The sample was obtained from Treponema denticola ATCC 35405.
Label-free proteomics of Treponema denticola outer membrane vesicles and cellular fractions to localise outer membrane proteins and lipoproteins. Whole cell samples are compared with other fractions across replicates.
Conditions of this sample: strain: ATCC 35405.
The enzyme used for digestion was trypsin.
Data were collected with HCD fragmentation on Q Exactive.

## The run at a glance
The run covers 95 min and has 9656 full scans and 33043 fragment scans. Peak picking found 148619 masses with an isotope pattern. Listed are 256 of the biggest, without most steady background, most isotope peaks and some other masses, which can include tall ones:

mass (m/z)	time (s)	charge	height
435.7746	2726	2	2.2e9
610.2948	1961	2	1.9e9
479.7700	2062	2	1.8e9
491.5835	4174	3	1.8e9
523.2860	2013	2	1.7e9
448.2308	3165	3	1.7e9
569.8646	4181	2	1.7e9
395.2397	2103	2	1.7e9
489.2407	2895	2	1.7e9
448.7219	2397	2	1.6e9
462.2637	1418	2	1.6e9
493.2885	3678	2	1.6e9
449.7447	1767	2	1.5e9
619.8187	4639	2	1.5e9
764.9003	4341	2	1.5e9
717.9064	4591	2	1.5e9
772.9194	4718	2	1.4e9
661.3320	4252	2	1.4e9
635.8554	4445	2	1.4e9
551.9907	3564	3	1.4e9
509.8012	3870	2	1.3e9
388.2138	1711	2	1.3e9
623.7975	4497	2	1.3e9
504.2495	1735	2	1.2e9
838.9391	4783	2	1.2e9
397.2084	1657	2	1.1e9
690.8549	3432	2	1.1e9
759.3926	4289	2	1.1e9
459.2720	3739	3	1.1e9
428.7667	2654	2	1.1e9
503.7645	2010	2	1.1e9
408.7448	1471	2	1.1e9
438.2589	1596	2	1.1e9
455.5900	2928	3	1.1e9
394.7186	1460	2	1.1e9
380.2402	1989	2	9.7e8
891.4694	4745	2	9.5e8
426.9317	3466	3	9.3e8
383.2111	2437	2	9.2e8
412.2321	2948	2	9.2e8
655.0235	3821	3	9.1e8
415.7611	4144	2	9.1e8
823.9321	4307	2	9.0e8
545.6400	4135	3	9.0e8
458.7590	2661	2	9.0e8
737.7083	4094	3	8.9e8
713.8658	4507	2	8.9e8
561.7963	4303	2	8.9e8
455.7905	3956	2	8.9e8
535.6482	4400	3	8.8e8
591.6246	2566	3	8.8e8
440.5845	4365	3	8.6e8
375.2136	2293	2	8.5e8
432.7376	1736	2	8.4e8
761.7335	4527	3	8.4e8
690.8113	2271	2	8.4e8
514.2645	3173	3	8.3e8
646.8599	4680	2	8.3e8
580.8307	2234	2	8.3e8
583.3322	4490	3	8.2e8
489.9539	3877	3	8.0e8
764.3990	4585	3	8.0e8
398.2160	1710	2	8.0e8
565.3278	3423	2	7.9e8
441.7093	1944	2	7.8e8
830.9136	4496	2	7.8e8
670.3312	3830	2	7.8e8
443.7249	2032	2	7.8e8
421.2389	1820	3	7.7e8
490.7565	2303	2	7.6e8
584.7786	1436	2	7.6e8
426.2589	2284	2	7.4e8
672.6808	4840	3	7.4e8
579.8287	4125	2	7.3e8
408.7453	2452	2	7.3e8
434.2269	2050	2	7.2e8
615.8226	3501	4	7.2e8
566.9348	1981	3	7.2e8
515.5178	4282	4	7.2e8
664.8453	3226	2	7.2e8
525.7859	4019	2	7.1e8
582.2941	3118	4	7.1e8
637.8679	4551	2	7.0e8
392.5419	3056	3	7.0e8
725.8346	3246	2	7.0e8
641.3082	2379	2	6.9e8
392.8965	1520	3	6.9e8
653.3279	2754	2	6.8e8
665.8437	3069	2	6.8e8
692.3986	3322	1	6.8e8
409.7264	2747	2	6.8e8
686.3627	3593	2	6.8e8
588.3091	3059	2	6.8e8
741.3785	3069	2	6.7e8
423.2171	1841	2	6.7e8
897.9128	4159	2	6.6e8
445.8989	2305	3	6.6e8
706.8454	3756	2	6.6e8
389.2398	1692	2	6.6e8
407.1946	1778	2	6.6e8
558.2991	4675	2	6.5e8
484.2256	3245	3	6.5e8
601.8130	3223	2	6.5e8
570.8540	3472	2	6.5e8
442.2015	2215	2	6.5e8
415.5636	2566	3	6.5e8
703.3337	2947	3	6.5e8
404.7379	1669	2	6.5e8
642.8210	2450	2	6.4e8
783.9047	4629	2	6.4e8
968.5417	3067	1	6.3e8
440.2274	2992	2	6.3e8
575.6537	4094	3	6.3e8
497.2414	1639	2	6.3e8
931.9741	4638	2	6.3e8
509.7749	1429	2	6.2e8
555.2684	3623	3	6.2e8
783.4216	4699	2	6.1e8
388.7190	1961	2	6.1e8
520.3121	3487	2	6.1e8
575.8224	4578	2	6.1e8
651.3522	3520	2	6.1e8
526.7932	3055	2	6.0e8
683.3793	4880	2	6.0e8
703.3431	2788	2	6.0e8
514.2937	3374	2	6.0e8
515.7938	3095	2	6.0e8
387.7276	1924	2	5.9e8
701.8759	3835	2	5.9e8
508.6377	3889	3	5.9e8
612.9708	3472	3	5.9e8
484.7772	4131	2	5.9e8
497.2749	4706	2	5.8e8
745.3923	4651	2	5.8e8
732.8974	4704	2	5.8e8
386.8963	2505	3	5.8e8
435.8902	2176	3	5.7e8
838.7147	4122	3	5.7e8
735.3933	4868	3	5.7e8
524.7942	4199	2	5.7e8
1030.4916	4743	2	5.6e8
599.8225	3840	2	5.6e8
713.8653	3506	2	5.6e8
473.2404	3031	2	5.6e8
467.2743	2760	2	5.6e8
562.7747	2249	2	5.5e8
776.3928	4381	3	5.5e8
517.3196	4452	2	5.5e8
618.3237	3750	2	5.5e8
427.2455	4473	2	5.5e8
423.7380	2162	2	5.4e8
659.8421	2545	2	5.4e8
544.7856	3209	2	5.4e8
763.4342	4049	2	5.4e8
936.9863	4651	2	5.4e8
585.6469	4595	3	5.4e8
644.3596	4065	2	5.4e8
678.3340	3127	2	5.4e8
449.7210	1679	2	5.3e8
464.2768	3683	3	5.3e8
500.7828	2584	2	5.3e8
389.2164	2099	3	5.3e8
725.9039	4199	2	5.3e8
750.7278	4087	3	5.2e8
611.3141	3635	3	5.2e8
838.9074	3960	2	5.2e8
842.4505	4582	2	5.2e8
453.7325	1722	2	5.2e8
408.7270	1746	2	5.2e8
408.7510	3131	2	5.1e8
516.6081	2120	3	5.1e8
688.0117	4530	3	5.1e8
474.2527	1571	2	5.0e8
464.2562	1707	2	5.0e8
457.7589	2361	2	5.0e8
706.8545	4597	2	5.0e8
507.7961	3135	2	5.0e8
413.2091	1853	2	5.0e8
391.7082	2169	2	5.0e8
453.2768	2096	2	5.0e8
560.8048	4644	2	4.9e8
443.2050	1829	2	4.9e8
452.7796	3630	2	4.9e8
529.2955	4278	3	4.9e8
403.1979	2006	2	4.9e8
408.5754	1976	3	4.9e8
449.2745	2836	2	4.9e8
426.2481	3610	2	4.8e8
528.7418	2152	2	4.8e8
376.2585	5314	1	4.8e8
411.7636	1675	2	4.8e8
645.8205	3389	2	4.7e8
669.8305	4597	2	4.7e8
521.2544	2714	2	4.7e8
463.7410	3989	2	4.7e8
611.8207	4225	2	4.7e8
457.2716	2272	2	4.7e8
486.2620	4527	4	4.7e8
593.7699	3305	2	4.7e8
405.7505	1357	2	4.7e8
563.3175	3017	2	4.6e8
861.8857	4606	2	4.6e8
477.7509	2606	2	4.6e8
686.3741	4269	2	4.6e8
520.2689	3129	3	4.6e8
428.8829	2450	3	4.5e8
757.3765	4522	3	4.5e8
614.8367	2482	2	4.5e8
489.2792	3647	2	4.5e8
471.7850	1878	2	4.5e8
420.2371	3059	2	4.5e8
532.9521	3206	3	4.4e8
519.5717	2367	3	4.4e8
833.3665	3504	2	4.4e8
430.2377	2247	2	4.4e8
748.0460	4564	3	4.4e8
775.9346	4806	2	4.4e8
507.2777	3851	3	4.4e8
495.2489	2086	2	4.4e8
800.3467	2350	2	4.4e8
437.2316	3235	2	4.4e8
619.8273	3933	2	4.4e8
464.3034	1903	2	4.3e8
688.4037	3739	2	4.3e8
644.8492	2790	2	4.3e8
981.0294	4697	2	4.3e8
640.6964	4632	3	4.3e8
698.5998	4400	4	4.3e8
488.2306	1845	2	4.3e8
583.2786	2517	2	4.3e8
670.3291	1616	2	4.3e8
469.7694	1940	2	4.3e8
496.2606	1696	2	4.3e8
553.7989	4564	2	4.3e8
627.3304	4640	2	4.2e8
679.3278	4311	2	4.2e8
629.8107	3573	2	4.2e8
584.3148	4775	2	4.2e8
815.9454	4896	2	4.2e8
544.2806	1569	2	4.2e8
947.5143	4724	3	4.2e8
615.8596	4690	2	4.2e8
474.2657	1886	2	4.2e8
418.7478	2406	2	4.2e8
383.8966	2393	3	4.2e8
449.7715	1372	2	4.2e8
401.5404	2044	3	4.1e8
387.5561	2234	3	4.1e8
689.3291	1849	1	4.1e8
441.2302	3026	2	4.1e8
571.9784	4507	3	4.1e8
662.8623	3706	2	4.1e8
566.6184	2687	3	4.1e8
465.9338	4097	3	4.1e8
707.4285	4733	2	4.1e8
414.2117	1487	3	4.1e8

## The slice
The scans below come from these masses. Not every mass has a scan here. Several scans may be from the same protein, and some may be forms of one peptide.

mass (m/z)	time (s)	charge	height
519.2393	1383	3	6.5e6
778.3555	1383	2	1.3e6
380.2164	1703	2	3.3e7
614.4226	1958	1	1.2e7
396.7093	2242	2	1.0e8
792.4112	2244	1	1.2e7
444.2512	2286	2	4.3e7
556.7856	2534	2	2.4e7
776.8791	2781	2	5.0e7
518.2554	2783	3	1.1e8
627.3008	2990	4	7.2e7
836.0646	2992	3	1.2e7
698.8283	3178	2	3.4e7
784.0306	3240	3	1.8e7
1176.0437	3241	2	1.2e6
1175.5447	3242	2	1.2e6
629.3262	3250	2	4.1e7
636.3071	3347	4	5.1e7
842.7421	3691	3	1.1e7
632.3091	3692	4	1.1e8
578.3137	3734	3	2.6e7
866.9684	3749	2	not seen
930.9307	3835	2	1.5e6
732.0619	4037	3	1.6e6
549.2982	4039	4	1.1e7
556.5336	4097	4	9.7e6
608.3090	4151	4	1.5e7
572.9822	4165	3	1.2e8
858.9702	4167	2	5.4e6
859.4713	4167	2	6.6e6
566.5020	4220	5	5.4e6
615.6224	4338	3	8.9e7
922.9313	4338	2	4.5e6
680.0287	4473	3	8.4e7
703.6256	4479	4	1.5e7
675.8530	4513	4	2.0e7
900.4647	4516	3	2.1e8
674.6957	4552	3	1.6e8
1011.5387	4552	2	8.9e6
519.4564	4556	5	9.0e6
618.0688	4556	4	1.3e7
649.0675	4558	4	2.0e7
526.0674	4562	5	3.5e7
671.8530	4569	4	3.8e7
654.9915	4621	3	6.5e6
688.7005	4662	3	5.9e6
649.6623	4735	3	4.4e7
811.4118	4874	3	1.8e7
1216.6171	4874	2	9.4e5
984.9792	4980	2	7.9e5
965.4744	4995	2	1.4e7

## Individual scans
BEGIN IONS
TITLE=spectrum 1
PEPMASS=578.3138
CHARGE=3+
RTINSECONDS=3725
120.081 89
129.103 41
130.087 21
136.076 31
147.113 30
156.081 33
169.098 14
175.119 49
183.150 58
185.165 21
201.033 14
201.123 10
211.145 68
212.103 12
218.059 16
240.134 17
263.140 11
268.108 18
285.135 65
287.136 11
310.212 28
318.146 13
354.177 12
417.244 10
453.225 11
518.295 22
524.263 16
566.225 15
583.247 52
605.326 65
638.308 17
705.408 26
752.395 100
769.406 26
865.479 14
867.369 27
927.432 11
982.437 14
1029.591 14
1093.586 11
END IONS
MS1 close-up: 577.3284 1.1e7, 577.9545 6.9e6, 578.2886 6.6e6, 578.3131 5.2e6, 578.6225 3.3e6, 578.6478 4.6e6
Sequence: GC(cam)PLVIGGPLPHVM(ox)AAK [0.90]
Assignments: y1-H2O+ 129.103 | y1-NH3+ 130.087 | y1+ 147.113 | y2-NH3+ 201.123 | b2+ 218.059 | y7-CH4SO+ 705.408 | y7+ 769.406 | y11-CH4SO+ 1029.591 | y11+ 1093.586
Apparently also in the isolation window: FHPAANNDIFSTIER, charge 3, m/z 577.95; its peaks: y1+ 175.119 | b2+ 285.135 | y3+ 417.244 | b4+ 453.225 | y4+ 518.295 | b5+ 524.263 | y5+ 605.326 | b6+ 638.308 | y6+ 752.395 | y7+ 865.479 | b8+ 867.369

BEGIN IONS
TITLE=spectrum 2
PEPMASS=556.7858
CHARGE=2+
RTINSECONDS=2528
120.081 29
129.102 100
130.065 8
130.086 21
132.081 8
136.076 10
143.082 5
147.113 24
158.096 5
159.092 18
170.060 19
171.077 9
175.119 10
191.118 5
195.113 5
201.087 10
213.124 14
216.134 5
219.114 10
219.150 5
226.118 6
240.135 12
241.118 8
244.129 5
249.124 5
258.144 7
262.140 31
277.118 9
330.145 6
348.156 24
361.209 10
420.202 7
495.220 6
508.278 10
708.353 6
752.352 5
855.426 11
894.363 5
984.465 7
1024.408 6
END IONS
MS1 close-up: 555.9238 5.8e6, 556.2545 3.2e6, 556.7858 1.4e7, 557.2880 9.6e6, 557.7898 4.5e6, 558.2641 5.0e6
Sequence: KEFAEFVDK [0.99]
Assignments: F immonium 120.081 | y1-H2O+ 129.102 | y1-NH3+ 130.086 | y1+ 147.113 | b2-H2O+ 240.135 | b2-NH3+ 241.118 | y2-H2O+ 244.129 | b2+ 258.144 | y2+ 262.140 | int(EFA-H2O) 330.145 | int(EFA) 348.156 | y3+ 361.209 | y4+ 508.278 | y6+ 708.353 | b6+ 752.352 | y7+ 855.426 | y8+ 984.465

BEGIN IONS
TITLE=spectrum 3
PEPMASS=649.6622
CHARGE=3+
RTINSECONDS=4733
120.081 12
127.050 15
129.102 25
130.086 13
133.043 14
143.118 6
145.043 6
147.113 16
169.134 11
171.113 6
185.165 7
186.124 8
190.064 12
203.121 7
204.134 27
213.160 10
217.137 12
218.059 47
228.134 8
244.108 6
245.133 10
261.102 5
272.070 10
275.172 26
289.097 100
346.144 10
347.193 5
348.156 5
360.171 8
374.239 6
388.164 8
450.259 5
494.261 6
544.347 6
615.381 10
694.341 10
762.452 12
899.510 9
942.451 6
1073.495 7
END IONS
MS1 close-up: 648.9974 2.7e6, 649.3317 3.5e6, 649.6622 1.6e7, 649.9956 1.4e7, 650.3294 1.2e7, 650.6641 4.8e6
Sequence: C(cam)GAVLMVDMAHFAGLVAGK [0.99]
Assignments: F immonium 120.081 | y1-H2O+ 129.102 | y1-NH3+ 130.086 | a1+ 133.043 | int(AV-CO) 143.118 | y1+ 147.113 | int(AV) 171.113 | int(VL-CO) 185.165 | y2-H2O+ 186.124 | a2+ 190.064 | y2+ 204.134 | int(VL) 213.160 | int(LM-CO) 217.137 | b2+ 218.059 | int(GAV) 228.134 | int(LM) 245.133 | a3+ 261.102 | y3+ 275.172 | b3+ 289.097 | int(MVD) 346.144 | a4+ 360.171 | y4+ 374.239 | b4+ 388.164 | y9++ 450.259 | y6+ 544.347 | y7+ 615.381 | y8+ 762.452 | y9+ 899.510

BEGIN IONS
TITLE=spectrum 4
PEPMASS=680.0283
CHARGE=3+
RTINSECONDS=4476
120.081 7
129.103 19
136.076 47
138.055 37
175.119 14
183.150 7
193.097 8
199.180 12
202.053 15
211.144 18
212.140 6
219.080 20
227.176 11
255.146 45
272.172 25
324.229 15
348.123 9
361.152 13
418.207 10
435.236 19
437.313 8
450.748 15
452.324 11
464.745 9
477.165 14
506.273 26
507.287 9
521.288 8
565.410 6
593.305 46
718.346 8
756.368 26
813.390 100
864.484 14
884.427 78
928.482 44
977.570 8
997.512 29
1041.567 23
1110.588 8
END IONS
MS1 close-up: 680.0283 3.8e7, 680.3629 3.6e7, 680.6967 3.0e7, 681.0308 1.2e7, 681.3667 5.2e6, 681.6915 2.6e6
Sequence: AM(ox)EEKPLILLAGYSAYPR [0.99]
Assignments: Y immonium 136.076 | y1+ 175.119 | int(PL-CO) 183.150 | int(LI-CO) 199.180 | int(PL) 211.144 | b2+ 219.080 | int(LI) 227.176 | y2-NH3+ 255.146 | y2+ 272.172 | int(PLI) 324.229 | b3+ 348.123 | y3-NH3+ 418.207 | y3+ 435.236 | int(PLIL) 437.313 | int(KPLI) 452.324 | b8++ 464.745 | b4+ 477.165 | y4+ 506.273 | b9++ 521.288 | y5+ 593.305 | y6+ 756.368 | y7+ 813.390 | b8-CH4SO+ 864.484 | y8+ 884.427 | b8+ 928.482 | b9-CH4SO+ 977.570 | y9+ 997.512 | b9+ 1041.567 | y10+ 1110.588

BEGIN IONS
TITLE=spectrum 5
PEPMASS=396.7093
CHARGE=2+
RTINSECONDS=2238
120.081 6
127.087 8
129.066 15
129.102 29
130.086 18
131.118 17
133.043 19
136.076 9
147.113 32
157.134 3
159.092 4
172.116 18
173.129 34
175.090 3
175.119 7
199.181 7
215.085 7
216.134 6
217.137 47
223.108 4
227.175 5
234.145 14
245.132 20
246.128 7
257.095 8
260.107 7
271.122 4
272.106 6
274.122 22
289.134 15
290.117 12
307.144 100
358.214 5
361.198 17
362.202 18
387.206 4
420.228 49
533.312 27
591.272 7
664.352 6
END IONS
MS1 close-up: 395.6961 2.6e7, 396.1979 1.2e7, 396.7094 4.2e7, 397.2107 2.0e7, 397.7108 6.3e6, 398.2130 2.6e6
Sequence: GAMILC(cam)K [0.99]
Assignments: b2+ 129.066 | y1-H2O+ 129.102 | y1-NH3+ 130.086 | C(cam) immonium 133.043 | y1+ 147.113 | int(IL-CO) 199.181 | int(MI-CO) 217.137 | int(IL) 227.175 | int(MI) 245.132 | int(LC(cam)-CO) 246.128 | b3+ 260.107 | int(LC(cam)) 274.122 | y2-H2O+ 289.134 | y2-NH3+ 290.117 | y2+ 307.144 | int(MIL) 358.214 | int(ILC(cam)) 387.206 | y3+ 420.228 | y4+ 533.312 | y5+ 664.352

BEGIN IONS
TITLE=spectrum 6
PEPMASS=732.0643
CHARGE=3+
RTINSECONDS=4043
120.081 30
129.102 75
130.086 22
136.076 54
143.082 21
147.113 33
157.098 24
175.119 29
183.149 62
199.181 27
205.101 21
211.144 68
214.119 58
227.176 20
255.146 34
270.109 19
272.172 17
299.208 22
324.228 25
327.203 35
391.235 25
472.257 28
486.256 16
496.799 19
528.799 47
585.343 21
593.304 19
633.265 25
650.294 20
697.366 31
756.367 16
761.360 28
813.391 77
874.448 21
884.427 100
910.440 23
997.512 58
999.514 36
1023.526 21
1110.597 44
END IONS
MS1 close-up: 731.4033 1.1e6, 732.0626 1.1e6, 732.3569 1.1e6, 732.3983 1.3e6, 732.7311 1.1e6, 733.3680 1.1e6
Relative to scan 4, the neutral mass is about 156.11 Da heavier. Recurring here: that scan's y1+, y2+, y5+, y6+, y7+, y8+, y9+ and y10+. Moved by the same mass: scan 4's b4+ to 633.265 (b5+ here).
Sequence: RAM(ox)EEKPLILLAGYSAYPR [0.98]
Assignments: Y immonium 136.076 | y1+ 175.119 | y2-NH3+ 255.146 | y2+ 272.172 | int(PLI) 324.228 | b8++ 486.256 | y5+ 593.304 | b5+ 633.265 | b6-CH4SO+ 697.366 | y6+ 756.367 | b6+ 761.360 | y7+ 813.391 | y8+ 884.427 | y9+ 997.512 | y10+ 1110.597

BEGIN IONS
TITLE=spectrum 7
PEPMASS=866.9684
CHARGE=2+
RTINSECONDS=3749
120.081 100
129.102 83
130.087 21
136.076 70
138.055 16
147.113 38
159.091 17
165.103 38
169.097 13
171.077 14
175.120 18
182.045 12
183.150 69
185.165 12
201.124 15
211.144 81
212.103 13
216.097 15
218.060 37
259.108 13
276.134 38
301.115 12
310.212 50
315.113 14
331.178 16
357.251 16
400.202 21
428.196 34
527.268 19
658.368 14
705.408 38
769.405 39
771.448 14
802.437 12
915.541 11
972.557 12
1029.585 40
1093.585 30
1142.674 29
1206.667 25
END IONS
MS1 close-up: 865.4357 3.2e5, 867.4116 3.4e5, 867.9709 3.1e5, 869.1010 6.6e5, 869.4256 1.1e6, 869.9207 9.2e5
Same neutral mass as scan 1, in a different charge state and at about the same time. The peaks in common include scan 1's b2+, y1+, y7+ and y11+.
Sequence: GC(cam)PLVIGGPLPHVM(ox)AAK [0.90]
Assignments: y1-H2O+ 129.102 | y1-NH3+ 130.087 | y1+ 147.113 | y2-NH3+ 201.124 | int(GGP) 212.103 | b2+ 218.060 | int(PLV) 310.212 | b3+ 315.113 | a4+ 400.202 | b4+ 428.196 | b5+ 527.268 | y7-CH4SO+ 705.408 | y7+ 769.405 | y9-CH4SO+ 915.541 | y11-CH4SO+ 1029.585 | y11+ 1093.585 | y12-CH4SO+ 1142.674 | y12+ 1206.667

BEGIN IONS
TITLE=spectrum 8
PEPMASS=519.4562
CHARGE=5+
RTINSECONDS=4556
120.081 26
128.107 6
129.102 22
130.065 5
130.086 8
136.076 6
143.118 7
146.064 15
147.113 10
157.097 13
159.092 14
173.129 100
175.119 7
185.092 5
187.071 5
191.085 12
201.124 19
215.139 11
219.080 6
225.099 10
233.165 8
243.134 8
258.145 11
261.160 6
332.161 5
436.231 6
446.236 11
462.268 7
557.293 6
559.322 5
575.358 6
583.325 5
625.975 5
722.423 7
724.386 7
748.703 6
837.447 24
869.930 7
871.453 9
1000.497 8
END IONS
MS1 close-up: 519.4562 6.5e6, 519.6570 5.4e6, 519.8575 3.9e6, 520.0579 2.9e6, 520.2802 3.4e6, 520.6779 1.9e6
Sequence: MSLEGLSHEEWEELRHALGNQK [0.90]
Assignments: y1-H2O+ 129.102 | y1-NH3+ 130.086 | y1+ 147.113 | W immonium 159.092 | a2+ 191.085 | b2+ 219.080 | y2-NH3+ 258.145 | b3+ 332.161 | y4+ 446.236 | y5+ 559.322 | y10++ 583.325 | y15+++ 625.975 | y14++ 869.930

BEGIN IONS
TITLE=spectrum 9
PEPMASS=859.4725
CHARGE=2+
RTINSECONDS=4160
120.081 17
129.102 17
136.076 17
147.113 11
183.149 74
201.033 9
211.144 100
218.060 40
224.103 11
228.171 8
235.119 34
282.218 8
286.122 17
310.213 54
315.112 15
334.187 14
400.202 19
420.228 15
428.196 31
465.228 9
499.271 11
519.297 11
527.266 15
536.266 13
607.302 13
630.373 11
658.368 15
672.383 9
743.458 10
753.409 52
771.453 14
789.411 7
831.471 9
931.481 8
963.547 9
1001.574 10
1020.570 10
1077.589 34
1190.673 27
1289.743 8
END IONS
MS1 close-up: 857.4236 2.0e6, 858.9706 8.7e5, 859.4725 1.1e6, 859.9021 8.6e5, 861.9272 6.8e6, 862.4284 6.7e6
Sequence: GC(cam)PLVIGGPLPHVMAAK isolated at M+1 [0.99]
Assignments: y1-H2O+ 129.102 | y1+ 147.113 | b2+ 218.060 | int(PLV) 310.213 | b3+ 315.112 | int(PHV) 334.187 | a4+ 400.202 | y4+ 420.228 | b4+ 428.196 | int(PHVM) 465.228 | a5+ 499.271 | y5+ 519.297 | b5+ 527.266 | int(PHVMA) 536.266 | int(PHVMAA) 607.302 | y7+ 753.409 | y9+ 963.547 | y10+ 1020.570 | y11+ 1077.589 | y12+ 1190.673 | y13+ 1289.743

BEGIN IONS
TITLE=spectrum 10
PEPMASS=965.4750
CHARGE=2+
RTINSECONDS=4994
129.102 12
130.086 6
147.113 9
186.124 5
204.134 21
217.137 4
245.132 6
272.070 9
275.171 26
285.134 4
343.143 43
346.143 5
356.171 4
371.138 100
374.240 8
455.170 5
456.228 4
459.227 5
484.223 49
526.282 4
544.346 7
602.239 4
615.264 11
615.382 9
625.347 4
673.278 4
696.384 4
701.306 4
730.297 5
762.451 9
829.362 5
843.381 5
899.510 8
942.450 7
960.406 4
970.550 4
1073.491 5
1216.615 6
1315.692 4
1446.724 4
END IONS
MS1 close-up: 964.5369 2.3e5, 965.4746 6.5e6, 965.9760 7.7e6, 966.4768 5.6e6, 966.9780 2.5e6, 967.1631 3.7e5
Compared with scan 3, this peptide measures about 17.03 Da lighter. Recurring here: that scan's y1+, y2+, y3+, y4+, y6+, y7+, y8+ and y9+. Shifted by that mass: scan 3's b3+ to 272.070, b4+ to 371.138.
Sequence: C(pyrocam)GAVLMVDMAHFAGLVAGK [0.70]
Assignments: y1-H2O+ 129.102 | y1-NH3+ 130.086 | y1+ 147.113 | y2-H2O+ 186.124 | y2+ 204.134 | int(LM-CO) 217.137 | int(LM) 245.132 | b3+ 272.070 | y3+ 275.171 | int(HF) 285.134 | a4+ 343.143 | int(MVD) 346.143 | int(AHF) 356.171 | b4+ 371.138 | y4+ 374.240 | int(DMAH) 455.170 | a5+ 456.228 | int(LMVD) 459.227 | b5+ 484.223 | y6+ 544.346 | b6+ 615.264 | y7+ 615.382 | y8+ 762.451 | b8+ 829.362 | y9+ 899.510 | b9+ 960.406 | y10+ 970.550 | y12+ 1216.615 | y13+ 1315.692 | y14+ 1446.724

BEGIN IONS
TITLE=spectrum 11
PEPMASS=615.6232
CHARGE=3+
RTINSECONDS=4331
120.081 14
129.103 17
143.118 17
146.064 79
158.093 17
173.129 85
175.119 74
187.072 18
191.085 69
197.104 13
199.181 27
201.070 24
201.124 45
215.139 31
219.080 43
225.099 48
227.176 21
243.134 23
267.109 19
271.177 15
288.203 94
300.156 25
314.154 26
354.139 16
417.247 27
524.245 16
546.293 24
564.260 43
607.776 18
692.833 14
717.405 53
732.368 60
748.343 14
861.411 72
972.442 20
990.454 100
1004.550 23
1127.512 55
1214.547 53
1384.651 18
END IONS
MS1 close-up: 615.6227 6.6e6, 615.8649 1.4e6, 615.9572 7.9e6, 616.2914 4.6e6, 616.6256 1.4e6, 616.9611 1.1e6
Sequence: MSLEGLSHEEWEELR [0.99]
Assignments: y1-NH3+ 158.093 | int(SL-CO) 173.129 | y1+ 175.119 | int(EG) 187.072 | a2+ 191.085 | int(SH-CO) 197.104 | b2-H2O+ 201.070 | int(SL) 201.124 | int(LE-CO) 215.139 | b2+ 219.080 | int(SH) 225.099 | int(LE) 243.134 | int(HE) 267.109 | y2-NH3+ 271.177 | y2+ 288.203 | int(LEG) 300.156 | b3-H2O+ 314.154 | int(SHE) 354.139 | y3+ 417.247 | y4+ 546.293 | y8++ 564.260 | y9++ 607.776 | y11++ 692.833 | y5+ 732.368 | y12-H2O++ 748.343 | y6+ 861.411 | y7-H2O+ 972.442 | y7+ 990.454 | y8+ 1127.512 | y9+ 1214.547 | y11+ 1384.651

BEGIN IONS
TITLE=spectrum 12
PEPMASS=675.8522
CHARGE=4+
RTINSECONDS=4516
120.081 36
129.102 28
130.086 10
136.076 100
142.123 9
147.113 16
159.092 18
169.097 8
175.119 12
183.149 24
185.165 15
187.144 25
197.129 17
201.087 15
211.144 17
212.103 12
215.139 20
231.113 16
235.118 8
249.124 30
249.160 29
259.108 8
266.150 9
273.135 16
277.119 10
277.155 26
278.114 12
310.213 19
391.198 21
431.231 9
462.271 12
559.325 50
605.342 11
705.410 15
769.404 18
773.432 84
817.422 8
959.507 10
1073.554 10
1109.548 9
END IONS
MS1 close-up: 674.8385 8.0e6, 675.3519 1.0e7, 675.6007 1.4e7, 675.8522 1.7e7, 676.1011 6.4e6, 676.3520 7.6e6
Sequence: EFAEFVDKGC(cam)PLVIGGPLPHVM(ox)AAK isolated at M+2 [0.60]
Assignments: F immonium 120.081 | y1-H2O+ 129.102 | y1-NH3+ 130.086 | y1+ 147.113 | a2+ 249.124 | b2-H2O+ 259.108 | b2+ 277.119 | y7+ 769.404 | b20-H2O++ 1073.554

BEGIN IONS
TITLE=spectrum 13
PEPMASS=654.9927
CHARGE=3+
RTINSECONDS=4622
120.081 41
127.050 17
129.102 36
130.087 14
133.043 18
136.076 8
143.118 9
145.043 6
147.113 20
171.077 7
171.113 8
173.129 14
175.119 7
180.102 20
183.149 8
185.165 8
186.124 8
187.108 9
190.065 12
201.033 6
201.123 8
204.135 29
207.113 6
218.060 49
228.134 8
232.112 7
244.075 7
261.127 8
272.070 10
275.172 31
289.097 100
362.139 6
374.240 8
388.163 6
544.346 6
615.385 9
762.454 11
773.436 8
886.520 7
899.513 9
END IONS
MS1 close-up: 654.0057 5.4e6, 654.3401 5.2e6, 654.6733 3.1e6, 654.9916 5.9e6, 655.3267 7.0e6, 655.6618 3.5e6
Sequence: C(cam)GAVLM(ox)VDMAHFAGLVAGK [0.50]; C(cam)GAVLMVDM(ox)AHFAGLVAGK [0.50]
Assignments (top candidate): F immonium 120.081 | y1-H2O+ 129.102 | y1-NH3+ 130.087 | a1+ 133.043 | int(AV-CO) 143.118 | y1+ 147.113 | int(AV) 171.113 | y2-H2O+ 186.124 | y2-NH3+ 187.108 | a2+ 190.065 | y2+ 204.135 | b2+ 218.060 | int(GAV) 228.134 | int(LM(ox)) 261.127 | y3+ 275.172 | b3+ 289.097 | int(M(ox)VD) 362.139 | y4+ 374.240 | b4+ 388.163 | y6+ 544.346 | y7+ 615.385 | y8+ 762.454 | y9+ 899.513

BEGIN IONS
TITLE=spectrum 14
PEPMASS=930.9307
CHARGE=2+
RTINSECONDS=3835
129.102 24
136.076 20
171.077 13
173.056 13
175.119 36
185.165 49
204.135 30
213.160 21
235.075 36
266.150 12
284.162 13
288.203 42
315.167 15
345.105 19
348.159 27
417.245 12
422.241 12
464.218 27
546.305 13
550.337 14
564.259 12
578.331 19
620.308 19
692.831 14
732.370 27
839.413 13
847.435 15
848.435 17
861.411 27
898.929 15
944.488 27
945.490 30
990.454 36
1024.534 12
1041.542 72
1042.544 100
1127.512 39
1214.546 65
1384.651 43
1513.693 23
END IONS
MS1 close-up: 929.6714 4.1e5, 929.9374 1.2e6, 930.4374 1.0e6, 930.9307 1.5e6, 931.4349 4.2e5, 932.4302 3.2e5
Against scan 11, the neutral mass is about 16.00 Da heavier. Recurring here: that scan's y5+, y6+, y7+, y8+, y8++, y9+, y11+ and y11++. Moved by the same mass: scan 11's b2+ to 235.075.
Sequence: M(ox)SLEGLSHEEWEELR [0.99]
Assignments: b2-CH4SO+ 171.077 | y1+ 175.119 | b2+ 235.075 | b3-CH4SO+ 284.162 | y2+ 288.203 | b3+ 348.159 | y3+ 417.245 | y8++ 564.259 | y11++ 692.831 | y5+ 732.370 | y6+ 861.411 | precursor-CH4SO++ 898.929 | y7+ 990.454 | y8+ 1127.512 | y9+ 1214.546 | y11+ 1384.651 | y12+ 1513.693

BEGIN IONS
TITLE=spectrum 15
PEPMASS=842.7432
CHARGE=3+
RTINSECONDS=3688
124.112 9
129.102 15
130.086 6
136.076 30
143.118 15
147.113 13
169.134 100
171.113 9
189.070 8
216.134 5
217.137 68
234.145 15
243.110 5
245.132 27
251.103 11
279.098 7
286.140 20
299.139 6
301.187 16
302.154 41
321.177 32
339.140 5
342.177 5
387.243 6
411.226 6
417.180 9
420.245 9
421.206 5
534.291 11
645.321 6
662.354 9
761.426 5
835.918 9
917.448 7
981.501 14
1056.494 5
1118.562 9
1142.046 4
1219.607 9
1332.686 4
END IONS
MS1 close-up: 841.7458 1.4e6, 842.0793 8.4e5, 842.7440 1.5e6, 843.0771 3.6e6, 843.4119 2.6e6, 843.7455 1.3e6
Sequence: LMGLDYYSGGHLTHGYVQNVSSK [0.99]
Assignments: y1-H2O+ 129.102 | y1-NH3+ 130.086 | Y immonium 136.076 | int(GL-CO) 143.118 | y1+ 147.113 | int(GL) 171.113 | int(MG) 189.070 | y2-H2O+ 216.134 | a2+ 217.137 | y2+ 234.145 | int(QN) 243.110 | b2+ 245.132 | int(YS) 251.103 | int(DY) 279.098 | int(GLD) 286.140 | b3+ 302.154 | y3+ 321.177 | int(SGGH) 339.140 | int(VQN) 342.177 | int(MGLD) 417.180 | y4+ 420.245 | y5+ 534.291 | y6-NH3+ 645.321 | y6+ 662.354 | y16++ 835.918 | y17++ 917.448 | y9+ 981.501 | y19++ 1056.494 | y10+ 1118.562 | y11+ 1219.607 | y12+ 1332.686

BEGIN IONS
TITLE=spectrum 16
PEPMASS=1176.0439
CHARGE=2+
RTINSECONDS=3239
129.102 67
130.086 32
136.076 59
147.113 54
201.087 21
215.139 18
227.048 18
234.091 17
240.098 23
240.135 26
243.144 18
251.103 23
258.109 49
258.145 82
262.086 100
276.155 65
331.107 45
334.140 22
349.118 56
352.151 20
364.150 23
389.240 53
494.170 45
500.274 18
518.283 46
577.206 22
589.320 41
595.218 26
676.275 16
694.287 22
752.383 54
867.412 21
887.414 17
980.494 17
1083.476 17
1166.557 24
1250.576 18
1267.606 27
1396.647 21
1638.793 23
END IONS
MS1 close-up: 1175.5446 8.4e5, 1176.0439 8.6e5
Sequence: TC(cam)SYTVNKETGELDYAEIEK isolated at M+1 [0.99]
Assignments: y1-H2O+ 129.102 | y1-NH3+ 130.086 | Y immonium 136.076 | y1+ 147.113 | int(AE) 201.087 | a2+ 234.091 | int(NK) 243.144 | int(SY) 251.103 | y2-H2O+ 258.145 | b2+ 262.086 | y2+ 276.155 | b3-H2O+ 331.107 | int(SYT-H2O) 334.140 | b3+ 349.118 | int(SYT) 352.151 | int(YAE) 364.150 | y3+ 389.240 | b4-H2O+ 494.170 | y4-H2O+ 500.274 | y4+ 518.283 | y5+ 589.320 | b5-H2O+ 595.218 | b6-H2O+ 694.287 | y6+ 752.383 | y7+ 867.412 | y8+ 980.494 | b9+ 1083.476 | y10+ 1166.557 | y11-NH3+ 1250.576 | y11+ 1267.606 | y12+ 1396.647 | y14+ 1638.793

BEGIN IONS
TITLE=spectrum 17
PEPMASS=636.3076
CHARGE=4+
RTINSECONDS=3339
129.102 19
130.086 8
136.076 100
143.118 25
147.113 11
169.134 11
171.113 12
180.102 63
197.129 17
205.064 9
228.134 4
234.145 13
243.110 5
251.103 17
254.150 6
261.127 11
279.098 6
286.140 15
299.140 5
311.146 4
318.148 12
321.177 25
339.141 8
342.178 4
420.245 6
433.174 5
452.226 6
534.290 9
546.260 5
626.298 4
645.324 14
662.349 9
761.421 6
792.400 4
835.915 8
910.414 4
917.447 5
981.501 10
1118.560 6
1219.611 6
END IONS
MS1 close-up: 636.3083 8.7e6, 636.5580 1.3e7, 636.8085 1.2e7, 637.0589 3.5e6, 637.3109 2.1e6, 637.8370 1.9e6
Relative to scan 15, this peptide measures about 15.99 Da heavier. Recurring here: that scan's y4+, y5+, y6+, y9+, y10+, y11+, y16++ and y17++. Shifted by that mass: that scan's b2+ to 261.127, b3+ to 318.148.
Sequence: LM(ox)GLDYYSGGHLTHGYVQNVSSK [0.99]
Assignments: y1-H2O+ 129.102 | y1-NH3+ 130.086 | Y immonium 136.076 | int(GL-CO) 143.118 | y1+ 147.113 | int(GL) 171.113 | b2-CH4SO+ 197.129 | int(M(ox)G) 205.064 | int(VQ) 228.134 | y2+ 234.145 | int(QN) 243.110 | int(YS) 251.103 | b3-CH4SO+ 254.150 | b2+ 261.127 | int(DY) 279.098 | int(GLD) 286.140 | b3+ 318.148 | y3+ 321.177 | int(SGGH) 339.141 | int(VQN) 342.178 | y4+ 420.245 | int(M(ox)GLD) 433.174 | y5+ 534.290 | b5+ 546.260 | y6-NH3+ 645.324 | y6+ 662.349 | y7+ 761.421 | y15++ 792.400 | y16++ 835.915 | y17++ 917.447 | y9+ 981.501 | y10+ 1118.560 | y11+ 1219.611

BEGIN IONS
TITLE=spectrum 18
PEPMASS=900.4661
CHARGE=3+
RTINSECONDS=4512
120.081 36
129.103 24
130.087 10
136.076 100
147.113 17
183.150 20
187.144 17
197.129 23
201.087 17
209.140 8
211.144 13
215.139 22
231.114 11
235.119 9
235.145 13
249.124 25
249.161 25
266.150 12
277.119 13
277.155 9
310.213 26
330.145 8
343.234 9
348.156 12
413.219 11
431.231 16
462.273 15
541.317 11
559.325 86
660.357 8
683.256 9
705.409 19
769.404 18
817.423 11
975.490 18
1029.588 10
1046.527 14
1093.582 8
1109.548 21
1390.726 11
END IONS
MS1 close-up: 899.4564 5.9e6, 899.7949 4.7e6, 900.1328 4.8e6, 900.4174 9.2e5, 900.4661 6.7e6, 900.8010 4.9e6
Sequence: EFAEFVDKGC(cam)PLVIGGPLPHVM(ox)AAK isolated at M+1 [0.60]
Assignments: F immonium 120.081 | y1-H2O+ 129.103 | y1-NH3+ 130.087 | y1+ 147.113 | a2+ 249.124 | b2+ 277.119 | b3-H2O+ 330.145 | b3+ 348.156 | y7-CH4SO+ 705.409 | y7+ 769.404 | y11-CH4SO+ 1029.588 | y11+ 1093.582

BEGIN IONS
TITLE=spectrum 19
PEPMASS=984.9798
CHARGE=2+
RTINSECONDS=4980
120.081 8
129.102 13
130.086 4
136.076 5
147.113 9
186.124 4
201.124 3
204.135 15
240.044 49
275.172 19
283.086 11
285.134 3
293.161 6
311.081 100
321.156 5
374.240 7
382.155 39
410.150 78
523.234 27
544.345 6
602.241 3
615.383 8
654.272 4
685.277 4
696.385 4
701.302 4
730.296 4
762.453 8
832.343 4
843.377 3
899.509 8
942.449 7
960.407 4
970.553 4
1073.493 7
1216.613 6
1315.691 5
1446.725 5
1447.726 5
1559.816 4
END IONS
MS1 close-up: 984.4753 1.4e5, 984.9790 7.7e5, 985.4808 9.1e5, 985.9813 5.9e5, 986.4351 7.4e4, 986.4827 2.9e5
Sequence: no peptide assigned

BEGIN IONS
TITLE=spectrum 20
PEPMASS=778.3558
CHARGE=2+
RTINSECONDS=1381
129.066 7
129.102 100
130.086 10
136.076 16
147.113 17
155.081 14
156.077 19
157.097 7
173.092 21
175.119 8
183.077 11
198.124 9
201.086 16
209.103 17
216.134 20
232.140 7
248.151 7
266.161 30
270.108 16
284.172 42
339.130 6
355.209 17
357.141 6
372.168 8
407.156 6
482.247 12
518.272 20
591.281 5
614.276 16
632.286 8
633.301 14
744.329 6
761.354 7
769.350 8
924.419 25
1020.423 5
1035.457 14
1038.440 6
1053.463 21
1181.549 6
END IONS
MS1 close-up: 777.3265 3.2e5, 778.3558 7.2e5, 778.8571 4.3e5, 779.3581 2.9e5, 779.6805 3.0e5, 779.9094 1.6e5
Sequence: EASSKEYQDYAHK [0.99]
Assignments: y1-H2O+ 129.102 | y1-NH3+ 130.086 | Y immonium 136.076 | y1+ 147.113 | a2+ 173.092 | b2-H2O+ 183.077 | int(SK-H2O) 198.124 | b2+ 201.086 | int(AH) 209.103 | int(SK) 216.134 | y2-H2O+ 266.161 | b3-H2O+ 270.108 | y2+ 284.172 | y3+ 355.209 | b4-H2O+ 357.141 | int(YAH) 372.168 | int(YQD) 407.156 | y4+ 518.272 | y9++ 591.281 | b6-H2O+ 614.276 | b6+ 632.286 | y5+ 633.301 | y6-NH3+ 744.329 | y6+ 761.354 | precursor-H2O++ 769.350 | y7+ 924.419 | b9-H2O+ 1020.423 | y8-H2O+ 1035.457 | b9+ 1038.440 | y8+ 1053.463 | y9+ 1181.549

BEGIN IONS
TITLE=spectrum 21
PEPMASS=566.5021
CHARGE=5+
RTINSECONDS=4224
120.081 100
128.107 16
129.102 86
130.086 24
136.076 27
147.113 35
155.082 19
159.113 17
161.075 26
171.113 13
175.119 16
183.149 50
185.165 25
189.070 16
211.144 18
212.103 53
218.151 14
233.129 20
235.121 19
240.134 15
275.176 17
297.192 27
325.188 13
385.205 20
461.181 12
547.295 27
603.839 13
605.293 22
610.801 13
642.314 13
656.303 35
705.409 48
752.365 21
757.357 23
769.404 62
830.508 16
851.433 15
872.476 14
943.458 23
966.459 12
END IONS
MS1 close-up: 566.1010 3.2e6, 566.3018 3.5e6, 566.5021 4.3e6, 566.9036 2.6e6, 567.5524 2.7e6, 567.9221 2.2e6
Sequence: KEFAEFVDKGC(cam)PLVIGGPLPHVM(ox)AAK isolated at M+2 [0.85]
Assignments: F immonium 120.081 | y1-H2O+ 129.102 | y1-NH3+ 130.086 | y1+ 147.113 | int(GGP) 212.103 | y2+ 218.151 | b2-H2O+ 240.134 | int(IGGP) 325.188 | y7++ 385.205 | int(DKGC(cam)) 461.181 | y11++ 547.295 | y12++ 603.839 | b5+ 605.293 | b11++ 656.303 | y7-CH4SO+ 705.409 | b6+ 752.365 | y7+ 769.404 | b7+ 851.433 | b8+ 966.459

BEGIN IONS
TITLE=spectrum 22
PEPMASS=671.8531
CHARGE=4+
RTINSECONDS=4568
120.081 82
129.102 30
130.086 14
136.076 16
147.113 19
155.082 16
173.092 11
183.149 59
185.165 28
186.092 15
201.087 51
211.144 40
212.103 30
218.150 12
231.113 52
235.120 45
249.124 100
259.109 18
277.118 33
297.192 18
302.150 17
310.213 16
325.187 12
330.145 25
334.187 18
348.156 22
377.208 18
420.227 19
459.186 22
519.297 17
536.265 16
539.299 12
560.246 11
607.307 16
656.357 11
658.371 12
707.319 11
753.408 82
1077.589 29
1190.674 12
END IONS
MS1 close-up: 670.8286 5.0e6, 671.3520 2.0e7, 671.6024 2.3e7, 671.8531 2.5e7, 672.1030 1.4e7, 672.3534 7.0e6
Sequence: EFAEFVDKGC(cam)PLVIGGPLPHVMAAK isolated at M+2 [0.90]
Assignments: F immonium 120.081 | y1-H2O+ 129.102 | y1-NH3+ 130.086 | y1+ 147.113 | int(GP) 155.082 | int(AE-CO) 173.092 | int(PL-CO) 183.149 | int(AE) 201.087 | int(PL) 211.144 | int(GGP) 212.103 | y2+ 218.150 | int(PH) 235.120 | a2+ 249.124 | b2-H2O+ 259.109 | b2+ 277.118 | int(PLV) 310.213 | int(IGGP) 325.187 | b3-H2O+ 330.145 | int(PHV) 334.187 | b3+ 348.156 | y7++ 377.208 | y4+ 420.227 | b4-H2O+ 459.186 | y5+ 519.297 | int(PHVMA) 536.265 | y11++ 539.299 | int(PHVMAA) 607.307 | y6+ 656.357 | y7+ 753.408 | y11+ 1077.589 | y12+ 1190.674

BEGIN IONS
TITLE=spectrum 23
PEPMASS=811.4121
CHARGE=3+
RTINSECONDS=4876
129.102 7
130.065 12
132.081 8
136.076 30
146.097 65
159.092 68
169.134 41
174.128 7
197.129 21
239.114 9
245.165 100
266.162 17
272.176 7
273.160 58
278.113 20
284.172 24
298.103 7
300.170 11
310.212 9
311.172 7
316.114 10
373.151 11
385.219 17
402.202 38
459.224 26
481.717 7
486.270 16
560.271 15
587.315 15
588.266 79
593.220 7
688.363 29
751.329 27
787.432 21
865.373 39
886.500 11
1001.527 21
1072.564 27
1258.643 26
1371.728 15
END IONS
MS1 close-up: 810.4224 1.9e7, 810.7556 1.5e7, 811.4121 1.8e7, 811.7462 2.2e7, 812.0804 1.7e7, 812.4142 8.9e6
Sequence: (+26)-VFEGEYNPVLWADVVTTTTHK [0.90]
Assignments: y1-H2O+ 129.102 | Y immonium 136.076 | W immonium 159.092 | int(PV-CO) 169.134 | int(PV) 197.129 | int(TH) 239.114 | a2+ 245.165 | y2-H2O+ 266.162 | int(LW-CO) 272.176 | b2+ 273.160 | int(YN) 278.113 | y2+ 284.172 | int(EGE-H2O) 298.103 | int(LW) 300.170 | int(PVL) 310.212 | int(NPV) 311.172 | int(EGE) 316.114 | int(WAD) 373.151 | y3+ 385.219 | b3+ 402.202 | b4+ 459.224 | y4+ 486.270 | a5+ 560.271 | y5+ 587.315 | b5+ 588.266 | y6+ 688.363 | b6+ 751.329 | y7+ 787.432 | b7+ 865.373 | y8+ 886.500 | y9+ 1001.527 | y10+ 1072.564 | y11+ 1258.643 | y12+ 1371.728

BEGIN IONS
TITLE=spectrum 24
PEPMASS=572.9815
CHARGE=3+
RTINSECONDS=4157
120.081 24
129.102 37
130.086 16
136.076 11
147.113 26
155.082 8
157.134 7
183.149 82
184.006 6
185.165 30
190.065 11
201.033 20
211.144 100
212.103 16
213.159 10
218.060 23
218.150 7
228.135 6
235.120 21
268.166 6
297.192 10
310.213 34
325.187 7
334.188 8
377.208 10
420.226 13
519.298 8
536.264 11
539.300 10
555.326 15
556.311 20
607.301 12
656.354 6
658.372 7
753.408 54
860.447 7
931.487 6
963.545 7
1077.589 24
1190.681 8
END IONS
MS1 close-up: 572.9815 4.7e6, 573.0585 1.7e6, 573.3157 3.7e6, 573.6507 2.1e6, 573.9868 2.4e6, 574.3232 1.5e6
Against scan 1, the neutral mass is about 16.00 Da lighter. Recurring here: that scan's b2+ and y1+. Moved by the same mass: scan 1's y7+ to 753.408, y11+ to 1077.589.
Sequence: GC(cam)PLVIGGPLPHVMAAK [0.99]
Assignments: y1-H2O+ 129.102 | y1-NH3+ 130.086 | y1+ 147.113 | a2+ 190.065 | int(GGP) 212.103 | b2+ 218.060 | y2+ 218.150 | int(IGG) 228.135 | int(GPL) 268.166 | int(PLV) 310.213 | int(IGGP) 325.187 | int(PHV) 334.188 | y7++ 377.208 | y4+ 420.226 | y5+ 519.298 | int(PHVMA) 536.264 | y11++ 539.300 | int(PHVMAA) 607.301 | y6+ 656.354 | y7+ 753.408 | y9+ 963.545 | y11+ 1077.589 | y12+ 1190.681

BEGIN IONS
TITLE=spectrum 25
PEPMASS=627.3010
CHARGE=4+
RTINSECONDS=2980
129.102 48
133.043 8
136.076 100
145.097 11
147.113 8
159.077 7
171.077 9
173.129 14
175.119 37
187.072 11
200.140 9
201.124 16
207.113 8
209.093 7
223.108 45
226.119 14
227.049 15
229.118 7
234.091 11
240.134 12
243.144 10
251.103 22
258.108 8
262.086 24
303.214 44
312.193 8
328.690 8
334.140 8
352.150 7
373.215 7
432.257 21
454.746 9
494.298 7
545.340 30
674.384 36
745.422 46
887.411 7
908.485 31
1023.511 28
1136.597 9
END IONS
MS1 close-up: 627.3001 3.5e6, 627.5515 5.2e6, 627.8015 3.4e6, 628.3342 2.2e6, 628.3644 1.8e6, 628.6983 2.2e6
Sequence: TC(cam)SYTVNKETGELDYAEIEKR [0.99]
Assignments: C(cam) immonium 133.043 | Y immonium 136.076 | int(TG) 159.077 | int(TV-CO) 173.129 | y1+ 175.119 | int(GE) 187.072 | int(TV) 201.124 | int(SY-CO) 223.108 | int(LD) 229.118 | a2+ 234.091 | int(NK) 243.144 | int(SY) 251.103 | b2+ 262.086 | y2+ 303.214 | y5-H2O++ 328.690 | int(SYT-H2O) 334.140 | int(SYT) 352.150 | y6++ 373.215 | y3+ 432.257 | y7++ 454.746 | y4+ 545.340 | y5+ 674.384 | y6+ 745.422 | y7+ 908.485 | y8+ 1023.511 | y9+ 1136.597

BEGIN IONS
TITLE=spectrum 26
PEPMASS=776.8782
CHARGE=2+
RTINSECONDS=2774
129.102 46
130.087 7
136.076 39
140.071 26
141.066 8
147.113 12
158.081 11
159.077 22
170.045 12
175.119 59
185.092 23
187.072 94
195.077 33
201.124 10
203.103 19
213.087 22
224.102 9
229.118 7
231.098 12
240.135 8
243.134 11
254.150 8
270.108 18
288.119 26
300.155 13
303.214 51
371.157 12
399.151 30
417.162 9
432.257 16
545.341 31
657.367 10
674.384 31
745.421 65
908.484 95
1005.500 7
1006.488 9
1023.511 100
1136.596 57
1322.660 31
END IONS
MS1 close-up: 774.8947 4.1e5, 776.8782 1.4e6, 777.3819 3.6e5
Against scan 25, the neutral mass is about 953.43 Da lighter. Shared peaks include scan 25's y2+, y3+, y4+, y5+, y6+, y7+, y8+ and y9+.
Sequence: ETGELDYAEIEKR [0.99]
Assignments: Y immonium 136.076 | int(TG-H2O) 141.066 | int(TG) 159.077 | y1+ 175.119 | int(GE) 187.072 | int(LD-CO) 201.124 | a2+ 203.103 | b2-H2O+ 213.087 | int(LD) 229.118 | b2+ 231.098 | int(EL) 243.134 | b3-H2O+ 270.108 | b3+ 288.119 | int(GEL) 300.155 | y2+ 303.214 | b4-H2O+ 399.151 | b4+ 417.162 | y3+ 432.257 | y4+ 545.341 | y5+ 674.384 | y6+ 745.421 | y7+ 908.484 | y8-H2O+ 1005.500 | y8-NH3+ 1006.488 | y8+ 1023.511 | y9+ 1136.596 | y11+ 1322.660

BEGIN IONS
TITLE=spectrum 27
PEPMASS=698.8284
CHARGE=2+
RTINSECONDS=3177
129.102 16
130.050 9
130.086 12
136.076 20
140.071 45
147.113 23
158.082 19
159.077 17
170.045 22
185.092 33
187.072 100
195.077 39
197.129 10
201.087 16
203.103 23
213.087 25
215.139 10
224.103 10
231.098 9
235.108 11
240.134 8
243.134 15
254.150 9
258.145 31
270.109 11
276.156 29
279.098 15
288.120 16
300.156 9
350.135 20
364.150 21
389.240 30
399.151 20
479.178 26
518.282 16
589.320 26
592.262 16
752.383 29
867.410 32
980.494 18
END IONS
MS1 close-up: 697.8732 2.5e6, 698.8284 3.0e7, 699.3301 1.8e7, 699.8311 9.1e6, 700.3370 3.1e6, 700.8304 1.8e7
Against scan 26, this peptide measures about 156.10 Da lighter. Recurring here: that scan's b2+ and b3+. Shifted by that mass: scan 26's y2+ to 147.113 (y1+ here), y3+ to 276.156 (y2+ here), y4+ to 389.240 (y3+ here), y5+ to 518.282 (y4+ here), y6+ to 589.320 (y5+ here).
Sequence: ETGELDYAEIEK [0.99]
Assignments: y1-H2O+ 129.102 | y1-NH3+ 130.086 | Y immonium 136.076 | y1+ 147.113 | int(TG) 159.077 | int(GE) 187.072 | int(AE) 201.087 | a2+ 203.103 | b2-H2O+ 213.087 | int(EL-CO) 215.139 | b2+ 231.098 | int(YA) 235.108 | int(EL) 243.134 | y2-H2O+ 258.145 | b3-H2O+ 270.109 | y2+ 276.156 | int(DY) 279.098 | b3+ 288.120 | int(GEL) 300.156 | int(DYA) 350.135 | int(YAE) 364.150 | y3+ 389.240 | b4-H2O+ 399.151 | int(DYAE) 479.178 | y4+ 518.282 | y5+ 589.320 | y6+ 752.383 | y7+ 867.410 | y8+ 980.494

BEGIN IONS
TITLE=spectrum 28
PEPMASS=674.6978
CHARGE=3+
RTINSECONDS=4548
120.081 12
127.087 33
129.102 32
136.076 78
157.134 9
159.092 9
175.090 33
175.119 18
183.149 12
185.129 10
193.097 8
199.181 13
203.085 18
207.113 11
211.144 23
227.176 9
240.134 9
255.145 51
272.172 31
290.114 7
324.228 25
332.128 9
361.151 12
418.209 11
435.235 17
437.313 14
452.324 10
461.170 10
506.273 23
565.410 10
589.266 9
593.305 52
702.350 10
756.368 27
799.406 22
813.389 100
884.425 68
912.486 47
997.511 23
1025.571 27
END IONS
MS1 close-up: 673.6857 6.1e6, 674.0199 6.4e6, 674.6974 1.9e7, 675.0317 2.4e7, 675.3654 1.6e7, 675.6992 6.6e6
Against scan 4, the neutral mass is about 15.99 Da lighter. Recurring here: that scan's y2+, y3+, y4+, y5+, y6+, y7+, y8+ and y9+. Shifted by that mass: that scan's b2+ to 203.085, b3+ to 332.128, b4+ to 461.170, b8+ to 912.486, b9+ to 1025.571.
Sequence: AMEEKPLILLAGYSAYPR [0.99]
Assignments: Y immonium 136.076 | int(LA-CO) 157.134 | a2+ 175.090 | y1+ 175.119 | int(PL-CO) 183.149 | int(LA) 185.129 | int(LI-CO) 199.181 | b2+ 203.085 | int(PL) 211.144 | int(LI) 227.176 | y2-NH3+ 255.145 | y2+ 272.172 | int(PLI) 324.228 | b3+ 332.128 | y3-NH3+ 418.209 | y3+ 435.235 | int(PLIL) 437.313 | int(KPLI) 452.324 | b4+ 461.170 | y4+ 506.273 | b5+ 589.266 | y5+ 593.305 | y6+ 756.368 | b7+ 799.406 | y7+ 813.389 | y8+ 884.425 | b8+ 912.486 | y9+ 997.511 | b9+ 1025.571

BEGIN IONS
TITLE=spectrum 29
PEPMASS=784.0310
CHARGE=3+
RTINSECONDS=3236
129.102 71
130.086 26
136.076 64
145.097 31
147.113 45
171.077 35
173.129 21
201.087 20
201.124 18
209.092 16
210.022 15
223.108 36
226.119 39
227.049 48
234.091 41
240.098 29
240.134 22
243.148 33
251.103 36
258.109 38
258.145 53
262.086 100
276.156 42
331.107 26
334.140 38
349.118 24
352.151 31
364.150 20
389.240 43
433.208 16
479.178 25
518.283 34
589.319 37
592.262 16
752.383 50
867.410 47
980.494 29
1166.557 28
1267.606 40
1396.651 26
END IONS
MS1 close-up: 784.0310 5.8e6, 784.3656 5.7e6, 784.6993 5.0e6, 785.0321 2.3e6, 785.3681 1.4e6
Relative to scan 25, this peptide measures about 156.10 Da lighter. Shared peaks include that scan's b2+. Shifted by that mass: that scan's y2+ to 147.113 (y1+ here), y3+ to 276.156 (y2+ here), y4+ to 389.240 (y3+ here), y5+ to 518.283 (y4+ here), y6+ to 589.319 (y5+ here).
Sequence: TC(cam)SYTVNKETGELDYAEIEK [0.99]
Assignments: y1-H2O+ 129.102 | y1-NH3+ 130.086 | Y immonium 136.076 | y1+ 147.113 | int(TV-CO) 173.129 | int(AE) 201.087 | int(TV) 201.124 | int(SY-CO) 223.108 | a2+ 234.091 | int(NK) 243.148 | int(SY) 251.103 | y2-H2O+ 258.145 | b2+ 262.086 | y2+ 276.156 | b3-H2O+ 331.107 | int(SYT-H2O) 334.140 | b3+ 349.118 | int(SYT) 352.151 | int(YAE) 364.150 | y3+ 389.240 | int(DYAE) 479.178 | y4+ 518.283 | y5+ 589.319 | y6+ 752.383 | y7+ 867.410 | y8+ 980.494 | y10+ 1166.557 | y11+ 1267.606 | y12+ 1396.651

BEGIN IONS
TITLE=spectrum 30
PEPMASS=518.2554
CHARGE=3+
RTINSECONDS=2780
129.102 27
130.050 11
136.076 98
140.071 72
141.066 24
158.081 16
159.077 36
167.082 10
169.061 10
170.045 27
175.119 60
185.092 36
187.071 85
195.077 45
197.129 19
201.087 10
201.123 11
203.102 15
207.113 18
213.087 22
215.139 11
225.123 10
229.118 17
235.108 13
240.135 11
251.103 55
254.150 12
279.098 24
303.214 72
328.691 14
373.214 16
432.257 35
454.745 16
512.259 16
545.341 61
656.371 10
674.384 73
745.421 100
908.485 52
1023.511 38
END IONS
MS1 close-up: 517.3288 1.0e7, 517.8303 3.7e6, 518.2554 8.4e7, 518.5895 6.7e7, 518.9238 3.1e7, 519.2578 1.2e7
The same neutral mass as scan 26, in a different charge state and at about the same time. Recurring here: scan 26's y1+, y2+, y3+, y4+, y5+, y6+, y7+ and y8+.
Sequence: ETGELDYAEIEKR [0.99]
Assignments: Y immonium 136.076 | int(TG-H2O) 141.066 | int(TG) 159.077 | int(GE-H2O) 169.061 | y1+ 175.119 | int(GE) 187.071 | int(AE) 201.087 | int(LD-CO) 201.123 | a2+ 203.102 | int(YA-CO) 207.113 | b2-H2O+ 213.087 | int(LD) 229.118 | int(YA) 235.108 | int(DY-CO) 251.103 | int(DY) 279.098 | y2+ 303.214 | y5-H2O++ 328.691 | y6++ 373.214 | y3+ 432.257 | y7++ 454.745 | y8++ 512.259 | y4+ 545.341 | y5-H2O+ 656.371 | y5+ 674.384 | y6+ 745.421 | y7+ 908.485 | y8+ 1023.511

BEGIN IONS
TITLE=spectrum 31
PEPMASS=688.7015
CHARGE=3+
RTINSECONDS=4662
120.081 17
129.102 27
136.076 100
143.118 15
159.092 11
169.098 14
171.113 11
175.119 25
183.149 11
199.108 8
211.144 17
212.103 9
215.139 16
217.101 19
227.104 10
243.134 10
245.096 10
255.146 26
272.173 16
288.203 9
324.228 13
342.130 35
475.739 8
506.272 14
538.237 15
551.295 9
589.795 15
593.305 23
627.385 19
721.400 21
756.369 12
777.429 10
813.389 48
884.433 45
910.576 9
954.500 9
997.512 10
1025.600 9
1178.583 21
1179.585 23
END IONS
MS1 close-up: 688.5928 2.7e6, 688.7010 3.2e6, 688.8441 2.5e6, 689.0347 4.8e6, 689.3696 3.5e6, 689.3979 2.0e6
Against scan 28, this peptide measures about 42.01 Da heavier. The peaks in common include that scan's y1+, y2+, y4+, y5+, y6+, y7+, y8+ and y9+. Shifted by that mass: scan 28's b2+ to 245.096, b8+ to 954.500.
Sequence: (ac)-AMEEKPLILLAGYSAYPR [0.90]
Assignments: Y immonium 136.076 | y1+ 175.119 | int(PL-CO) 183.149 | int(PL) 211.144 | a2+ 217.101 | b2+ 245.096 | y2-NH3+ 255.146 | y2+ 272.173 | int(PLI) 324.228 | y4+ 506.272 | y5+ 593.305 | y6+ 756.369 | y7+ 813.389 | y8+ 884.433 | b8+ 954.500 | y9+ 997.512

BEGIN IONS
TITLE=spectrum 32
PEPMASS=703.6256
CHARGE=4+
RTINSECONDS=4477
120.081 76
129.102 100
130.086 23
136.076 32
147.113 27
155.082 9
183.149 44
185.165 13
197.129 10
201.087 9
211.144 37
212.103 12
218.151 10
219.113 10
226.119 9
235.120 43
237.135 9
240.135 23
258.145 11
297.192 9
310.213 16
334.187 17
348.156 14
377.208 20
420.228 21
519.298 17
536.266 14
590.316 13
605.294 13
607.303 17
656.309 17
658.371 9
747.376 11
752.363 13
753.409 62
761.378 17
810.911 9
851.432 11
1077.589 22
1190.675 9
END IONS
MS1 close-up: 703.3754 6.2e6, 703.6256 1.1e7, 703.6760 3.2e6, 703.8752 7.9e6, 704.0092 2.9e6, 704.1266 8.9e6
Sequence: KEFAEFVDKGC(cam)PLVIGGPLPHVMAAK isolated at M+1 [0.99]
Assignments: F immonium 120.081 | y1-H2O+ 129.102 | y1-NH3+ 130.086 | y1+ 147.113 | int(GP) 155.082 | int(PL-CO) 183.149 | int(AE) 201.087 | int(PL) 211.144 | int(GGP) 212.103 | y2+ 218.151 | int(FA) 219.113 | int(PH) 235.120 | int(HV) 237.135 | b2-H2O+ 240.135 | b2+ 258.145 | int(PLV) 310.213 | int(PHV) 334.187 | int(EFA) 348.156 | y7++ 377.208 | y4+ 420.228 | y5+ 519.298 | int(PHVMA) 536.266 | b5+ 605.294 | int(PHVMAA) 607.303 | b11++ 656.309 | b6+ 752.363 | y7+ 753.409 | b13++ 761.378 | b14++ 810.911 | b7+ 851.432 | y11+ 1077.589 | y12+ 1190.675

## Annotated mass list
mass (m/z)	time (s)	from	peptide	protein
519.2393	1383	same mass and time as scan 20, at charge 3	EASSKEYQDYAHK	glyA
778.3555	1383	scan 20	EASSKEYQDYAHK	glyA
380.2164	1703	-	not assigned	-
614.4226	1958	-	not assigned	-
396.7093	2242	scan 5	GAMILC(cam)K	glyA
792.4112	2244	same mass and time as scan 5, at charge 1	GAMILC(cam)K	glyA
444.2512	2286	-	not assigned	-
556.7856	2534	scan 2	KEFAEFVDK	glyA
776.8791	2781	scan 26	ETGELDYAEIEKR	glyA
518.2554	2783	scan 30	ETGELDYAEIEKR	glyA
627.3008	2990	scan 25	TC(cam)SYTVNKETGELDYAEIEKR	glyA
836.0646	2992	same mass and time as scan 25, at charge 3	TC(cam)SYTVNKETGELDYAEIEKR	glyA
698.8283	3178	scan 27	ETGELDYAEIEK	glyA
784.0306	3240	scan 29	TC(cam)SYTVNKETGELDYAEIEK	glyA
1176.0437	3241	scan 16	TC(cam)SYTVNKETGELDYAEIEK isolated at M+1	glyA
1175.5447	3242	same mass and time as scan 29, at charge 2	TC(cam)SYTVNKETGELDYAEIEK	glyA
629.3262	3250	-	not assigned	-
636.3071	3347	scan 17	LM(ox)GLDYYSGGHLTHGYVQNVSSK	glyA
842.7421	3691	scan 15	LMGLDYYSGGHLTHGYVQNVSSK	glyA
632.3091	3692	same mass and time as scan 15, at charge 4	LMGLDYYSGGHLTHGYVQNVSSK	glyA
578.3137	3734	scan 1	GC(cam)PLVIGGPLPHVM(ox)AAK	glyA
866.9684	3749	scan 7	GC(cam)PLVIGGPLPHVM(ox)AAK	glyA
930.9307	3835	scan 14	M(ox)SLEGLSHEEWEELR	glyA
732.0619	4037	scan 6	RAM(ox)EEKPLILLAGYSAYPR	glyA
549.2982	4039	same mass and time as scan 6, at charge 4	RAM(ox)EEKPLILLAGYSAYPR	glyA
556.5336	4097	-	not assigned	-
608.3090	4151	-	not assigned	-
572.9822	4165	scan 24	GC(cam)PLVIGGPLPHVMAAK	glyA
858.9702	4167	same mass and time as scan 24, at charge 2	GC(cam)PLVIGGPLPHVMAAK	glyA
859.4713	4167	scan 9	GC(cam)PLVIGGPLPHVMAAK isolated at M+1	glyA
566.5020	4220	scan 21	KEFAEFVDKGC(cam)PLVIGGPLPHVM(ox)AAK isolated at M+2	glyA
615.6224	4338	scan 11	MSLEGLSHEEWEELR	glyA
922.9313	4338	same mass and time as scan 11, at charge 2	MSLEGLSHEEWEELR	glyA
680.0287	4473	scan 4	AM(ox)EEKPLILLAGYSAYPR	glyA
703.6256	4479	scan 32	KEFAEFVDKGC(cam)PLVIGGPLPHVMAAK isolated at M+1	glyA
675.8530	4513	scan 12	EFAEFVDKGC(cam)PLVIGGPLPHVM(ox)AAK isolated at M+2 (uncertain)	glyA, if the peptide is right
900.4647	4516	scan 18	EFAEFVDKGC(cam)PLVIGGPLPHVM(ox)AAK isolated at M+1 (uncertain)	glyA, if the peptide is right
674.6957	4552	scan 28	AMEEKPLILLAGYSAYPR	glyA
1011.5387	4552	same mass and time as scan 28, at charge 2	AMEEKPLILLAGYSAYPR	glyA
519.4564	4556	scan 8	MSLEGLSHEEWEELRHALGNQK	glyA
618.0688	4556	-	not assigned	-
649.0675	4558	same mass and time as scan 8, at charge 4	MSLEGLSHEEWEELRHALGNQK	glyA
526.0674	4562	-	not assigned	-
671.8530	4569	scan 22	EFAEFVDKGC(cam)PLVIGGPLPHVMAAK isolated at M+2	glyA
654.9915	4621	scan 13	C(cam)GAVLM(ox)VDMAHFAGLVAGK (site uncertain)	glyA
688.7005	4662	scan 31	(ac)-AMEEKPLILLAGYSAYPR	glyA
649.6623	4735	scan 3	C(cam)GAVLMVDMAHFAGLVAGK	glyA
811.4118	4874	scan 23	(+26)-VFEGEYNPVLWADVVTTTTHK	glyA
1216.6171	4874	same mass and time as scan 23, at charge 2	(+26)-VFEGEYNPVLWADVVTTTTHK	glyA
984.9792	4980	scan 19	not assigned	-
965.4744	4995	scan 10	C(pyrocam)GAVLMVDMAHFAGLVAGK (uncertain)	glyA, if the peptide is right

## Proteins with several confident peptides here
- Scans 1, 2, 3, 4, 5, 6, 7, 8, 9, 11, 13, 14, 15, 16, 17, 20, 21, 22, 23, 24, 25, 26, 27, 28, 29, 30, 31 and 32: 17 peptides of Serine hydroxymethyltransferase (glyA, Q73JA7). These scans cover residues 155-199, 203-241, 255-294, 301-333 and 339-351 of its 506 residues. Scans 10, 12 and 18 may belong here too.